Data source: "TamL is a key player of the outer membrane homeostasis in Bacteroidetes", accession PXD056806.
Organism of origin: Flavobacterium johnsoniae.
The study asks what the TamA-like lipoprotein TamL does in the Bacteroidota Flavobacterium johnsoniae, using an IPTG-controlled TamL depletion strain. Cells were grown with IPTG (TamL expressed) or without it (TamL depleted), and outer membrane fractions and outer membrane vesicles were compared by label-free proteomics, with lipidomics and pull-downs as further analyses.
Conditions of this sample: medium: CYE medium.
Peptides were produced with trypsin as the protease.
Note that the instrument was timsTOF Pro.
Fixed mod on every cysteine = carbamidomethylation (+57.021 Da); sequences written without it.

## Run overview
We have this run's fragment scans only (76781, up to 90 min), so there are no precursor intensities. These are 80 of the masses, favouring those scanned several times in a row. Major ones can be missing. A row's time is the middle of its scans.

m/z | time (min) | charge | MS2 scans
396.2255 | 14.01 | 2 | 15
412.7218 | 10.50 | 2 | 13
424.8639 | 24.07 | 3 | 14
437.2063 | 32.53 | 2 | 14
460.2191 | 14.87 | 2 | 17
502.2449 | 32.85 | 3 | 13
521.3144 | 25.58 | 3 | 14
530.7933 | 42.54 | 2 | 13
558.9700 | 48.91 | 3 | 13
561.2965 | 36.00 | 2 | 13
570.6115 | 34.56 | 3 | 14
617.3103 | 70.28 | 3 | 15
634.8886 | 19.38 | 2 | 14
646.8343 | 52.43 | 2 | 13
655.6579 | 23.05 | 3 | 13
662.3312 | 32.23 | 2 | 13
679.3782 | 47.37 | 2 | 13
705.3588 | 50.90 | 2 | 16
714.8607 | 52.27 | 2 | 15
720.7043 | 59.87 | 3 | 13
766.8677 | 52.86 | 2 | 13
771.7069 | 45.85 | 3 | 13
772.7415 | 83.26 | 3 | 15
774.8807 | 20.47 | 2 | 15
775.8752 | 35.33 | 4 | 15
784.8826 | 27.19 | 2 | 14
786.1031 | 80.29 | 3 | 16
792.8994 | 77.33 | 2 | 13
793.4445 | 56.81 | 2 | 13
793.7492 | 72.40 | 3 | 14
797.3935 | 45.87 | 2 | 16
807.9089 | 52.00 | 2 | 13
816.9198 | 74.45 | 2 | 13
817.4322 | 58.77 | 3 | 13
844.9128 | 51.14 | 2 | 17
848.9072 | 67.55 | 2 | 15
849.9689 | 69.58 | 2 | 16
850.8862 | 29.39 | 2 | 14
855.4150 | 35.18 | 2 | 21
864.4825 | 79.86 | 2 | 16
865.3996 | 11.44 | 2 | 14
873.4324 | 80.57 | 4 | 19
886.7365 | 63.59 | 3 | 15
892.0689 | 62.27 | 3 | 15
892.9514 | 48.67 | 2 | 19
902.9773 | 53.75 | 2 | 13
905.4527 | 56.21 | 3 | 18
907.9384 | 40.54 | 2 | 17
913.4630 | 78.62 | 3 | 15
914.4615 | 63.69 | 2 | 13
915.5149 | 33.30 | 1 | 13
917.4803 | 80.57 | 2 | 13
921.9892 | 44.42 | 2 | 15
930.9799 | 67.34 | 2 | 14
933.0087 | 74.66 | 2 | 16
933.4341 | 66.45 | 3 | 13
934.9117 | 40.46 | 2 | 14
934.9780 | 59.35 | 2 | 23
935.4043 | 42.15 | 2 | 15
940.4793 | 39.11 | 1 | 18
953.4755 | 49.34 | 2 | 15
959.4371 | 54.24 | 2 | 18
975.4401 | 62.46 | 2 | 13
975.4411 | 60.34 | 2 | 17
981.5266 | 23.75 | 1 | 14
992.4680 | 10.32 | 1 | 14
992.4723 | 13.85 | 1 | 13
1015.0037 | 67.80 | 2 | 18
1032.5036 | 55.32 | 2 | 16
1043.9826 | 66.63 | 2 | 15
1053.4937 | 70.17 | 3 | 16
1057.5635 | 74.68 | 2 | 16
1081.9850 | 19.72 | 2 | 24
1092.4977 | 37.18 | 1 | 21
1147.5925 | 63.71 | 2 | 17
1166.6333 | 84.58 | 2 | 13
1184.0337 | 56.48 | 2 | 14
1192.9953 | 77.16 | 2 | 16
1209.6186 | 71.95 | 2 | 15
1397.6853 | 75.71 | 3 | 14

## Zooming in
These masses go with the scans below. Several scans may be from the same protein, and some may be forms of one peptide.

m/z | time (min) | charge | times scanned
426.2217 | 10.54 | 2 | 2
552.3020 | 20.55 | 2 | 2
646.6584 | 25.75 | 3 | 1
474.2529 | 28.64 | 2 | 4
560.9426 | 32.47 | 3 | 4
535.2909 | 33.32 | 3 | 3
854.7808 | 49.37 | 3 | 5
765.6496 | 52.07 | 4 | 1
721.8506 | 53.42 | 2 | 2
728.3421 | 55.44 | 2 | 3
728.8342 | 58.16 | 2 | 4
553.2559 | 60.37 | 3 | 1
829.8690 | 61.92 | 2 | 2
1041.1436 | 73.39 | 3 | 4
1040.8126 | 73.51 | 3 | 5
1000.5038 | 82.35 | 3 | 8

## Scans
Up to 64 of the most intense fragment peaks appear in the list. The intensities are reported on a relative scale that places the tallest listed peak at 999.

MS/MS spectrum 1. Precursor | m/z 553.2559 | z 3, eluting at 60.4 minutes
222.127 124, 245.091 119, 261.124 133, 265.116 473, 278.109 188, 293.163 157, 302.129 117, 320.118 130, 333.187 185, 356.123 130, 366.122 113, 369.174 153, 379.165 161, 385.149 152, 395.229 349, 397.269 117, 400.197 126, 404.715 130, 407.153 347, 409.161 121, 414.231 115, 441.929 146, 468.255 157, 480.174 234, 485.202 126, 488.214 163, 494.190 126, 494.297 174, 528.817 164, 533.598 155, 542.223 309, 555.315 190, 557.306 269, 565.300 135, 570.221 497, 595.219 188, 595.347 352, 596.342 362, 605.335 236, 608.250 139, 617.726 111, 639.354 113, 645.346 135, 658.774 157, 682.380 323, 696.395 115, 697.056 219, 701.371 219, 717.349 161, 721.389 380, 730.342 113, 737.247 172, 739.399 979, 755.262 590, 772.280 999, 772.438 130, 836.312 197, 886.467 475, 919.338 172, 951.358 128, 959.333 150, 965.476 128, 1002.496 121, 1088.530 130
Rank 1: YENYSDFGSTVTFK (90%)
From: TonB-dependent receptor, plug (Fjoh_1490, A5FJU2)
What each peak is: 265.116 a2, 379.165 a3, 395.229 y3, 407.153 b3, 480.174 int. NYSD, 494.190 int. ENYS, 494.297 y4, 542.223 a4, 570.221 b4, 595.347 y5, 682.380 y6, 721.389 y7-H2O, 739.399 y7, 772.280 b6, 886.467 y8, 919.338 b7, 959.333 b8-NH3, 1088.530 y10

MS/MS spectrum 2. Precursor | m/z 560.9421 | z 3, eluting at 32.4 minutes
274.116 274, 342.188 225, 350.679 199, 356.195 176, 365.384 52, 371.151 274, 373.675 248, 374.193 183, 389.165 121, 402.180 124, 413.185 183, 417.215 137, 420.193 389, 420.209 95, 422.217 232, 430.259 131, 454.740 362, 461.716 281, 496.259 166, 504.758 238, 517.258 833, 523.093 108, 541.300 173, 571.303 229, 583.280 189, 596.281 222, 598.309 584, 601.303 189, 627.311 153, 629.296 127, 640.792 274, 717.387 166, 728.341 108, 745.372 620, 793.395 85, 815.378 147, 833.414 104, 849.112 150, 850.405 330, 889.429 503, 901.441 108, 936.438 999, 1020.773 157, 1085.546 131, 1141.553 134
Rank 1: RGAGAQGFSGFQPSDAK (90%)
From: TonB-dependent receptor, plug (Fjoh_1490, A5FJU2)
What each peak is: 342.188 b4, 420.209 y4, 517.258 y5, 598.309 b7, 627.311 y6-H2O, 728.341 b8-NH3, 745.372 b8, 815.378 b9-NH3, 889.429 b10, 936.438 y9

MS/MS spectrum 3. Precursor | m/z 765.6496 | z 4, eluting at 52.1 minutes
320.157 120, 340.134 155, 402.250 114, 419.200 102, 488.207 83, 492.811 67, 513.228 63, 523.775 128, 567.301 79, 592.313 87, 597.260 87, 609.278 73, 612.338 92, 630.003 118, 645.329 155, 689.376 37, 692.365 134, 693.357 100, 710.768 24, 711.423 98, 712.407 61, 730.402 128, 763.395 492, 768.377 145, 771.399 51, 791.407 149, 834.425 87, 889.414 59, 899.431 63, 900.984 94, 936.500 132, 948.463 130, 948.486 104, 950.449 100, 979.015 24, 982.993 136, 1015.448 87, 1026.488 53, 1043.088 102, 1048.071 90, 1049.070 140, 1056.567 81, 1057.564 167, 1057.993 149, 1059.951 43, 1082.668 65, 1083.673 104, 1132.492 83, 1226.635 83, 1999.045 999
Rank 1: INDRIVLSGQYARPTDAQINAATSQTQK (90%)
From: TonB-dependent receptor, plug (Fjoh_1490, A5FJU2)
What each peak is: 612.338 b5, 692.365 y6, 711.423 b6, 763.395 y7, 834.425 y8, 948.486 y9, 1048.071 b19-NH3 2+, 1056.567 b19 2+, 1226.635 b23-NH3 2+, 1999.045 b18

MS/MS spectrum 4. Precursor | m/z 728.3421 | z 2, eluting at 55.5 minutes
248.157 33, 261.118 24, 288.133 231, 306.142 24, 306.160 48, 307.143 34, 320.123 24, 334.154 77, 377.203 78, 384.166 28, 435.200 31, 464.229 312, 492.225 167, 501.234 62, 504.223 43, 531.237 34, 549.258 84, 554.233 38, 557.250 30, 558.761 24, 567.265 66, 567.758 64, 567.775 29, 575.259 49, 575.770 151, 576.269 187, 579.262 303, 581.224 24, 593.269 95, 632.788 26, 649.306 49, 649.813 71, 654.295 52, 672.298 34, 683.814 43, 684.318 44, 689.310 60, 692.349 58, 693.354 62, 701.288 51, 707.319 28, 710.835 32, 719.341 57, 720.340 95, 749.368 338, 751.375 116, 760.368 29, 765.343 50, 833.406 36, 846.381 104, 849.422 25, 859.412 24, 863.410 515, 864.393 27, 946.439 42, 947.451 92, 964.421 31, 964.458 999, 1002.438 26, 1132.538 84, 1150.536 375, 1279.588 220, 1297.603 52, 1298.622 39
Rank 1: ASFWTNGIDSETK (99%)
From: TonB-dependent receptor, plug (Fjoh_1490, A5FJU2)
What each peak is: 248.157 y2, 288.133 b3-H2O, 306.142 b3, 306.160 int. FW-CO, 334.154 int. FW, 377.203 y3, 435.200 int. FWT, 464.229 y4, 492.225 b4, 567.265 y10-NH3 2+, 575.259 b5-H2O, 575.770 y10 2+, 576.269 y10 2+ isotope, 579.262 y5, 593.269 b5, 649.306 y11 2+, 649.813 y11 2+ isotope, 683.814 y12-H2O 2+, 684.318 y12-NH3 2+, 689.310 b6-H2O, 692.349 y6, 707.319 b6, 719.341 precursor-H2O 2+, 749.368 y7, 846.381 y8-NH3, 859.412 b8-H2O, 863.410 y8, 946.439 y9-H2O, 964.458 y9, 1132.538 y10-H2O, 1150.536 y10, 1279.588 y11-H2O, 1297.603 y11

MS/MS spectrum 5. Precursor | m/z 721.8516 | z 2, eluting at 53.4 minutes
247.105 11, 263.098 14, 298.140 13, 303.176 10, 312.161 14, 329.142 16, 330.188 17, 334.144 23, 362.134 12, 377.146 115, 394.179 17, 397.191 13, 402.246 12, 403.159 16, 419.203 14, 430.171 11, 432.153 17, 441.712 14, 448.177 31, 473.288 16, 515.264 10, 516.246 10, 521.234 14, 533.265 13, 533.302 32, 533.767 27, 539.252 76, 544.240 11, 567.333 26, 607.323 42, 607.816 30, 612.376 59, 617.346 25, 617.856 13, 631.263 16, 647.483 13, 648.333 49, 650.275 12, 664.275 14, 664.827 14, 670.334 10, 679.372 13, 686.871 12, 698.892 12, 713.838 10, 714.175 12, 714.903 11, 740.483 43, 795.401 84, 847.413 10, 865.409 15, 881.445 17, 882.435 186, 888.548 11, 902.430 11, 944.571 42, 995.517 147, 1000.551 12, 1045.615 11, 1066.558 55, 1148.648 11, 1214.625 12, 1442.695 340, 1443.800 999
Rank 1: NDFALSFN(deam)ETKR (98%)
From: TonB-dependent receptor, plug (Fjoh_1490, A5FJU2)
What each peak is: 377.146 b3, 430.171 b4-H2O, 441.712 y7 2+, 448.177 b4, 533.302 y4, 544.240 b5-NH3, 607.323 y10 2+, 631.263 b6-NH3, 648.333 y5, 664.827 y11 2+, 795.401 y6, 865.409 y7-NH3, 882.435 y7, 995.517 y8, 1066.558 y9, 1442.695 precursor

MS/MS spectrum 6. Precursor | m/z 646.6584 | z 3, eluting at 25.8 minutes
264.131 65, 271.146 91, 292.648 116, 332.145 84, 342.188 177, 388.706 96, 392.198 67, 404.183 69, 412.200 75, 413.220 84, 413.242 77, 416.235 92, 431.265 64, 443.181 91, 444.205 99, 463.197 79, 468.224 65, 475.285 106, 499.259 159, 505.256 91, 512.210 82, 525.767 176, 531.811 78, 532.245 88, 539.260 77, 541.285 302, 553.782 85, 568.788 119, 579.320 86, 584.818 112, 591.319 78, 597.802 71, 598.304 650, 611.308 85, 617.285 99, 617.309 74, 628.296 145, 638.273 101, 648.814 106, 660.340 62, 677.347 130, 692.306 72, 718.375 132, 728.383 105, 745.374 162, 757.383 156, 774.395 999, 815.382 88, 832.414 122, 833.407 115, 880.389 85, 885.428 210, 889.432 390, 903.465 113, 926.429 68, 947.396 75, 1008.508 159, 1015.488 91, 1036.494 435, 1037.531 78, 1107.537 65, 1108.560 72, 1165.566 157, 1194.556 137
Relative to scan 2, this peptide measures about 257.15 Da heavier. Recurring here: scan 2's b4, b7, b8 and b10. Moved by the same mass: scan 2's y4 to 677.347 (y6 here), y5 to 774.395 (y7 here).
Rank 1: RGAGAQGFSGFQPSDAKEK (99%)
From: TonB-dependent receptor, plug (Fjoh_1490, A5FJU2)
What each peak is: 271.146 b6 2+, 342.188 b4, 413.220 b5, 475.285 y4, 541.285 b6, 553.782 y10 2+, 598.304 b7, 628.296 int. PSDAKE, 677.347 y6, 745.374 b8, 757.383 y7-NH3, 774.395 y7, 815.382 b9-NH3, 832.414 b9, 885.428 y8-NH3, 889.432 b10, 1008.508 a11, 1036.494 b11

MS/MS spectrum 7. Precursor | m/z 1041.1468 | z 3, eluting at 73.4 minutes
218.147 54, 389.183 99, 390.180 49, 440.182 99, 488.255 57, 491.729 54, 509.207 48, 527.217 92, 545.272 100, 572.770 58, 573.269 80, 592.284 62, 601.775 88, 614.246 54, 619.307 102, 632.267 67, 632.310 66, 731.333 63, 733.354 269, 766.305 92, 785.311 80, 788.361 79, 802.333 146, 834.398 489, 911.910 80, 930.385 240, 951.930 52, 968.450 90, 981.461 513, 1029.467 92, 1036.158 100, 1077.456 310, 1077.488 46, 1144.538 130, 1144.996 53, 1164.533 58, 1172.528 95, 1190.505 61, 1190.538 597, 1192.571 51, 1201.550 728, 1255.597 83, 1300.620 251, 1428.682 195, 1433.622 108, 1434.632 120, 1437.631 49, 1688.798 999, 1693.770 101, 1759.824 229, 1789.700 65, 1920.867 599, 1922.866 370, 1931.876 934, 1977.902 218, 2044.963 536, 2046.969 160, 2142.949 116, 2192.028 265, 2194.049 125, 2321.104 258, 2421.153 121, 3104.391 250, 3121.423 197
Rank 1: YFESSSTQFIN(deam)GAPYQVGYFTNDSQAAK (90%)
From: TonB-dependent receptor, plug (Fjoh_1490, A5FJU2)
What each peak is: 218.147 y2, 389.183 int. PYQ, 440.182 b3, 488.255 int. PYQV, 509.207 b4-H2O, 527.217 b4, 545.272 int. PYQVG, 572.770 y10 2+, 573.269 y10 2+ isotope, 592.284 y11-H2O 2+, 614.246 b5, 619.307 y6, 733.354 y7, 802.333 b7, 834.398 y8, 930.385 b8, 981.461 y9, 1077.456 b9, 1144.538 y10, 1172.528 b10-H2O, 1190.538 b10, 1201.550 y11, 1300.620 y12, 1428.682 y13, 1433.622 b13, 1434.632 b13 isotope, 1688.798 y15, 1693.770 b15, 1759.824 y16, 1920.867 b17, 1931.876 y18, 1977.902 b18, 2044.963 y19, 2192.028 y20, 2421.153 y22, 3121.423 precursor

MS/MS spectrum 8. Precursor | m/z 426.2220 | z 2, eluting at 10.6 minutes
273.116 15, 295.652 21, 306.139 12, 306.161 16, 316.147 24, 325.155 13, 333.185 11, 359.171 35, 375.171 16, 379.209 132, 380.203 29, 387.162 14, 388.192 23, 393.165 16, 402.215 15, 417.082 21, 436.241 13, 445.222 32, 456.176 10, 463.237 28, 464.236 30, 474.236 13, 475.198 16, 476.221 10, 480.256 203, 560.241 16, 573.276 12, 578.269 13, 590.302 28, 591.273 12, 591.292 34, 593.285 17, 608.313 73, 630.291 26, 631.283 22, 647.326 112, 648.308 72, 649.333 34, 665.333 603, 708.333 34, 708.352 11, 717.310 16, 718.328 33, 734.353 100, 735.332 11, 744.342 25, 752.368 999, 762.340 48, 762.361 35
Rank 1: VSGQTGFR (99%)
From: TonB-dependent receptor, plug (Fjoh_1490, A5FJU2)
What each peak is: 295.652 y5-H2O 2+, 379.209 y3, 480.256 y4, 590.302 y5-H2O, 591.292 y5-NH3, 608.313 y5, 647.326 y6-H2O, 648.308 y6-NH3, 665.333 y6, 734.353 y7-H2O, 752.368 y7

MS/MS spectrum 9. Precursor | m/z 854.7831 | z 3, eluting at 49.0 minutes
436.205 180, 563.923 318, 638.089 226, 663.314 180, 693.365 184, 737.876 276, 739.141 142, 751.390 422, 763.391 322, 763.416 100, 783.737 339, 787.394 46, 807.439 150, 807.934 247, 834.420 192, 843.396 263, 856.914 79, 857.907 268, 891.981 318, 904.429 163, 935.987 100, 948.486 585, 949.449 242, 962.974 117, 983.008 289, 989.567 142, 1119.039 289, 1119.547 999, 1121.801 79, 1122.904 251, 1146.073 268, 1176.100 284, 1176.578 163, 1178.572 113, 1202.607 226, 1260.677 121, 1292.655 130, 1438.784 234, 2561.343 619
Against scan 3, the neutral mass is about 497.24 Da lighter. Recurring here: scan 3's y7, y8 and y9. Shifted by that mass, divided by the ion's charge: scan 3's b19 2+ to 807.934 (b15 2+ here).
Rank 1: IVLSGQ(deam)YARPTDAQINAATSQTQK (60%); else IVLSGQYARPTDAQINAATSQTQK at M+1 (10%); else IVLSGQYARPTDAQ(deam)INAATSQTQK (5%)
From: TonB-dependent receptor, plug (Fjoh_1490, A5FJU2), if the peptide is right
What each peak is for the first candidate: 751.390 b14 2+, 763.391 y7, 787.394 y15 2+, 807.934 b15 2+, 834.420 y8, 935.987 b18 2+, 948.486 y9, 1119.039 y21 2+, 1260.677 y12

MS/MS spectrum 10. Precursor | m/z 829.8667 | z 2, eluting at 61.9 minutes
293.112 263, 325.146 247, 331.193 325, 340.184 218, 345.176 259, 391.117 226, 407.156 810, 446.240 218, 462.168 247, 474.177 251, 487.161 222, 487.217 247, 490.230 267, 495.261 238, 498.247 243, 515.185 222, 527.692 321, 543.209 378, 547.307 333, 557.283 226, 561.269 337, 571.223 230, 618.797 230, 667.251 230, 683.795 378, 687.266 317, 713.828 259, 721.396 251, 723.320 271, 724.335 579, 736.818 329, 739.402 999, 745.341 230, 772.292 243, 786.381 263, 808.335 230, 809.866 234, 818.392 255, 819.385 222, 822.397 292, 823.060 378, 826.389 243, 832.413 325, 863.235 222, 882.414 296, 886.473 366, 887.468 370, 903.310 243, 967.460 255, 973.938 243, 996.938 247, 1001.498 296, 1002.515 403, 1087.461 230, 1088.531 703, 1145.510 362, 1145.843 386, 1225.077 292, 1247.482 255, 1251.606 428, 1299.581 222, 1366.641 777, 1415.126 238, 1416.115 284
Relative to scan 1, the neutral mass is about 0.97 Da heavier. Shared peaks include that scan's y7, y8 and y10.
Rank 1: YEN(deam)YSDFGSTVTFK (80%); else YENYSDFGSTVTFK at M+1 (10%)
From: TonB-dependent receptor, plug (Fjoh_1490, A5FJU2)
What each peak is for the first candidate: 293.112 b2, 345.176 int. GSTV, 391.117 b3-NH3, 407.156 int. SDFG, 721.396 y7-H2O, 739.402 y7, 886.473 y8, 903.310 b7-NH3, 1001.498 y9, 1088.531 y10, 1247.482 b11-NH3, 1251.606 y11

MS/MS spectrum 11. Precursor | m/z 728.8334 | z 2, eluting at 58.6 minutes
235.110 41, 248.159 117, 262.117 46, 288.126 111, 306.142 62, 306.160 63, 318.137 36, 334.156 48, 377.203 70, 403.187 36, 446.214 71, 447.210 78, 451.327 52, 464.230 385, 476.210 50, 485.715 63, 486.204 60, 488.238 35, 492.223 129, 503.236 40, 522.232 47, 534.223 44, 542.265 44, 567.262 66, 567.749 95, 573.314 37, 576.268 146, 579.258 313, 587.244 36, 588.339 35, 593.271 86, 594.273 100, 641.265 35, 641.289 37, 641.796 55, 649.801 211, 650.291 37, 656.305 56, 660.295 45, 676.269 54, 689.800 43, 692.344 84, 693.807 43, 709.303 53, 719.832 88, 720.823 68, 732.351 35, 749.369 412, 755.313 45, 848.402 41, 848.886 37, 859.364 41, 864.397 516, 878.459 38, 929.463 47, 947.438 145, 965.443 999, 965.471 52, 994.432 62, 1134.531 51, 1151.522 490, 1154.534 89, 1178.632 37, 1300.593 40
Relative to scan 4, this peptide measures about 0.98 Da heavier. The peaks in common include that scan's b4, b5, y2, y3, y4, y5, y6 and y7. Moved by the same mass, divided by the ion's charge: that scan's y8 to 864.397, y9 to 965.443, y10 to 1151.522, y10 2+ to 576.268, y11 2+ to 649.801.
Rank 1: ASFWTN(deam)GIDSETK (99%)
From: TonB-dependent receptor, plug (Fjoh_1490, A5FJU2)
What each peak is: 235.110 int. SF, 248.159 y2, 306.142 b3, 306.160 int. FW-CO, 334.156 int. FW, 377.203 y3, 447.210 y4-NH3, 464.230 y4, 492.223 b4, 522.232 int. SFWT, 567.262 y10-H2O 2+, 567.749 y10-NH3 2+, 576.268 y10 2+, 579.258 y5, 593.271 b5, 641.289 y11-NH3 2+, 641.796 y11-NH3 2+ isotope, 649.801 y11 2+, 692.344 y6, 719.832 precursor-H2O 2+, 732.351 y7-NH3, 749.369 y7, 864.397 y8, 947.438 y9-H2O, 965.443 y9, 1151.522 y10

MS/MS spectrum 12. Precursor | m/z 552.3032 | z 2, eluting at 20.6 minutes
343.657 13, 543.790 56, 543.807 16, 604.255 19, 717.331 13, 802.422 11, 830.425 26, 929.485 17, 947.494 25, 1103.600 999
Rank 1: RSAECIIVR (90%)
From: Large ribosomal subunit protein bL36 (rpmJ, A5FMZ9)
What each peak is: 543.790 precursor-NH3 2+, 604.255 b5, 717.331 b6, 802.422 a7, 830.425 b7, 929.485 b8, 947.494 y8, 1103.600 precursor

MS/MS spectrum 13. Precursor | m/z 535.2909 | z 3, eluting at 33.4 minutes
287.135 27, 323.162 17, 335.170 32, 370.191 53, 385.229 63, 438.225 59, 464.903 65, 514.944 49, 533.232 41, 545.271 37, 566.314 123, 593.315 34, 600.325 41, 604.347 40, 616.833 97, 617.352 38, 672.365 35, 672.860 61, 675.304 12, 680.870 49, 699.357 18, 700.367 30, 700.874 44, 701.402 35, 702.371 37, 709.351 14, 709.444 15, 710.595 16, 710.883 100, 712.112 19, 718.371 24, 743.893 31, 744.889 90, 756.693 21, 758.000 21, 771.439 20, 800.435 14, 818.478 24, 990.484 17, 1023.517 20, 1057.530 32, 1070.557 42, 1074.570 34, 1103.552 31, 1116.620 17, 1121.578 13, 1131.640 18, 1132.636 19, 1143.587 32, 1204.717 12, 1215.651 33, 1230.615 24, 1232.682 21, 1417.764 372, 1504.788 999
Relative to scan 8, this peptide measures about 752.42 Da heavier. Moved by the same mass: scan 8's y3 to 1131.640 (y10 here), y4 to 1232.682 (y11 here), y6 to 1417.764 (y13 here), y7 to 1504.788 (y14 here).
Rank 1: VSGQTGFRAPSLQQK (90%)
From: TonB-dependent receptor, plug (Fjoh_1490, A5FJU2)
What each peak is: 287.135 int. GQT, 566.314 y10 2+, 616.833 y11 2+, 672.365 y12-NH3 2+, 680.870 y12 2+, 700.367 y13-H2O 2+, 700.874 y13-NH3 2+, 743.893 y14-H2O 2+, 771.439 y7, 1070.557 b11-H2O, 1131.640 y10, 1132.636 y10 isotope, 1215.651 y11-NH3, 1232.682 y11, 1417.764 y13, 1504.788 y14

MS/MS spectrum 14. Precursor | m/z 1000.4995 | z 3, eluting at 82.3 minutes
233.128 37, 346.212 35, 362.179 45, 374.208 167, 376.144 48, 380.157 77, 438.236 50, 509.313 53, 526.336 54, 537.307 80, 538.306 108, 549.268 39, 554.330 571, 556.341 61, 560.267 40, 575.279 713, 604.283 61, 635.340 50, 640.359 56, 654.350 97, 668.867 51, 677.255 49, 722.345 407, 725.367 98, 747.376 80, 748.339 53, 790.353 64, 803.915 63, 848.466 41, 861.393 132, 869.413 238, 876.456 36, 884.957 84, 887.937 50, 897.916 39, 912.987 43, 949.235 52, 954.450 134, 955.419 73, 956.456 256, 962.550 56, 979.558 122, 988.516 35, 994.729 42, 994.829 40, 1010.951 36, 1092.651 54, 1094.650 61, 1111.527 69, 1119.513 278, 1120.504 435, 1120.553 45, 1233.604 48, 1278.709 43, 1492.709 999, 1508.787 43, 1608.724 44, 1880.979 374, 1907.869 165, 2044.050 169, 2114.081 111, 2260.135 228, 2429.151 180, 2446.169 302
Rank 1: VGALNVPQSIIDAGGDPYIYSFFPESSR (90%)
From: TonB-dependent receptor, plug (Fjoh_1490, A5FJU2)
What each peak is: 374.208 int. PYI, 438.236 b5-NH3, 526.336 a6, 537.307 b6-NH3, 554.330 b6, 560.267 y9 2+, 575.279 y5, 654.350 int. PQSIID, 722.345 y6, 848.466 b9-H2O, 861.393 y15 2+, 869.413 y7, 956.456 y8, 962.550 b10-NH3, 979.558 b10, 994.829 precursor-NH3 3+, 1010.951 y18 2+, 1092.651 b11, 1119.513 y9, 1278.709 b13, 1492.709 y12, 1880.979 b19, 1907.869 y17, 2044.050 b20, 2114.081 b21-NH3, 2260.135 b22-H2O, 2429.151 y22-NH3, 2446.169 y22

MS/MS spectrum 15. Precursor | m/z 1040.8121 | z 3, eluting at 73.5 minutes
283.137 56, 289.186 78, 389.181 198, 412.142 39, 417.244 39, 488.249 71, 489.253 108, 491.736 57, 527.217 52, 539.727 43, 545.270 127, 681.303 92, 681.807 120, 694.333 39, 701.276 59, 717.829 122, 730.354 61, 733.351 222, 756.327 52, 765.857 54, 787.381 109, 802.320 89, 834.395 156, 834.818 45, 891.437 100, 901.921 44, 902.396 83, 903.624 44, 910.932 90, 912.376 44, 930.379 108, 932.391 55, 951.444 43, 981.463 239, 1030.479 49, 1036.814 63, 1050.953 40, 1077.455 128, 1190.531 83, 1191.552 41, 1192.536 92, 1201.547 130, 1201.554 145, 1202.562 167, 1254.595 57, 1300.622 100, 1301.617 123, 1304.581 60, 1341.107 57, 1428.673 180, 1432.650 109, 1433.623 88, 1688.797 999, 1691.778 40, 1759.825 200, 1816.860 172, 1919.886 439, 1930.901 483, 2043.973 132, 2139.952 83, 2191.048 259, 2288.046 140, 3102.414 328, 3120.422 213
Against scan 7, the neutral mass is about 1.00 Da lighter. Shared peaks include that scan's y7, y8, y9, y11, y12, y13, y15 and y16. Moved by the same mass: scan 7's b17 to 1919.886, y18 to 1930.901, y19 to 2043.973, y20 to 2191.048.
Rank 1: YFESSSTQFINGAPYQVGYFTNDSQAAK (99%)
From: TonB-dependent receptor, plug (Fjoh_1490, A5FJU2)
What each peak is: 289.186 y3, 389.181 int. PYQ, 417.244 y4, 488.249 int. PYQV, 527.217 b4, 545.270 int. PYQVG, 701.276 b6, 733.351 y7, 787.381 y14-H2O 2+, 802.320 b7, 834.395 y8, 912.376 b8-H2O, 930.379 b8, 981.463 y9, 1077.455 b9, 1190.531 b10, 1201.547 y11, 1201.554 y22-H2O 2+, 1300.622 y12, 1301.617 y12 isotope, 1304.581 b11, 1341.107 y25 2+, 1428.673 y13, 1432.650 b13, 1688.797 y15, 1759.825 y16, 1816.860 y17, 1919.886 b17, 1930.901 y18, 2043.973 y19, 2139.952 b19, 2191.048 y20, 3120.422 precursor

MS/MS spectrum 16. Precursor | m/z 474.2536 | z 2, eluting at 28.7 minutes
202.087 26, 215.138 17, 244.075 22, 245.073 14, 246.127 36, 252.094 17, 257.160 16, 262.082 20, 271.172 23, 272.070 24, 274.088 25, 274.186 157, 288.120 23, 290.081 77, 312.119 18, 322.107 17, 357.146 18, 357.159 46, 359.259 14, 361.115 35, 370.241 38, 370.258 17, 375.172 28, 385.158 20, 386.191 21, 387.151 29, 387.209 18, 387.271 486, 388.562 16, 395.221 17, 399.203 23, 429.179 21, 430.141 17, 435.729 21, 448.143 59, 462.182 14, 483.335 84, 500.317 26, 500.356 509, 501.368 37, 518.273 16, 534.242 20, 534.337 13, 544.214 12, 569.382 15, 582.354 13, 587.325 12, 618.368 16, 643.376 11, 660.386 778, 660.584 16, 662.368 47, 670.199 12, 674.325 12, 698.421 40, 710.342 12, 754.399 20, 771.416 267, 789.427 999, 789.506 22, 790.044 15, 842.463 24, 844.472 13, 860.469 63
Rank 1: SAECIIVR (99%)
From: Large ribosomal subunit protein bL36 (rpmJ, A5FMZ9)
What each peak is: 257.160 y2-NH3, 272.070 int. EC-H2O, 274.186 y2, 288.120 b3, 290.081 int. EC, 361.115 int. AEC, 370.241 y3-NH3, 387.209 int. CII, 387.271 y3, 395.221 y6 2+, 430.141 b4-H2O, 448.143 b4, 483.335 y4-NH3, 500.356 y4, 660.386 y5, 674.325 b6, 771.416 y6-H2O, 789.427 y6, 842.463 y7-H2O, 860.469 y7

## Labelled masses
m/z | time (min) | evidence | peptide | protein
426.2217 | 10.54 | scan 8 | VSGQTGFR | TonB-dependent receptor, plug (A5FJU2)
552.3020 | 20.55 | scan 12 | RSAECIIVR | rpmJ
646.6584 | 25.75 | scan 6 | RGAGAQGFSGFQPSDAKEK | TonB-dependent receptor, plug (A5FJU2)
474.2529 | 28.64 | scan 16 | SAECIIVR | rpmJ
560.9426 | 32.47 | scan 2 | RGAGAQGFSGFQPSDAK | TonB-dependent receptor, plug (A5FJU2)
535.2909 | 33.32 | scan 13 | VSGQTGFRAPSLQQK | TonB-dependent receptor, plug (A5FJU2)
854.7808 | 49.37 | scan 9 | IVLSGQ(deam)YARPTDAQINAATSQTQK (uncertain) | TonB-dependent receptor, plug (A5FJU2), if the peptide is right
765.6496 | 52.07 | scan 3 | INDRIVLSGQYARPTDAQINAATSQTQK | TonB-dependent receptor, plug (A5FJU2)
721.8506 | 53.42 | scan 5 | NDFALSFN(deam)ETKR | TonB-dependent receptor, plug (A5FJU2)
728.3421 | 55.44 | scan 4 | ASFWTNGIDSETK | TonB-dependent receptor, plug (A5FJU2)
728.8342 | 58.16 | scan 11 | ASFWTN(deam)GIDSETK | TonB-dependent receptor, plug (A5FJU2)
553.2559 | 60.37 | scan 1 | YENYSDFGSTVTFK | TonB-dependent receptor, plug (A5FJU2)
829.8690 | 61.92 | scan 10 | YEN(deam)YSDFGSTVTFK (uncertain) | TonB-dependent receptor, plug (A5FJU2)
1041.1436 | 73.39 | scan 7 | YFESSSTQFIN(deam)GAPYQVGYFTNDSQAAK | TonB-dependent receptor, plug (A5FJU2)
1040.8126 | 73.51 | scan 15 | YFESSSTQFINGAPYQVGYFTNDSQAAK | TonB-dependent receptor, plug (A5FJU2)
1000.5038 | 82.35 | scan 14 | VGALNVPQSIIDAGGDPYIYSFFPESSR | TonB-dependent receptor, plug (A5FJU2)

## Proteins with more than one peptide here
- Scans 1, 2, 3, 4, 5, 6, 7, 8, 10, 11, 13, 14 and 15: 10 peptides of TonB-dependent receptor, plug (Fjoh_1490, A5FJU2). These scans cover residues 534-552, 579-592, 607-649, 688-715, 733-745 and 765-804 of its 948 residues. Scan 9 may belong here too.
- Scans 12 and 16: 2 peptides of Large ribosomal subunit protein bL36 (rpmJ, A5FMZ9). These scans cover residues 10-18 of its 38 residues.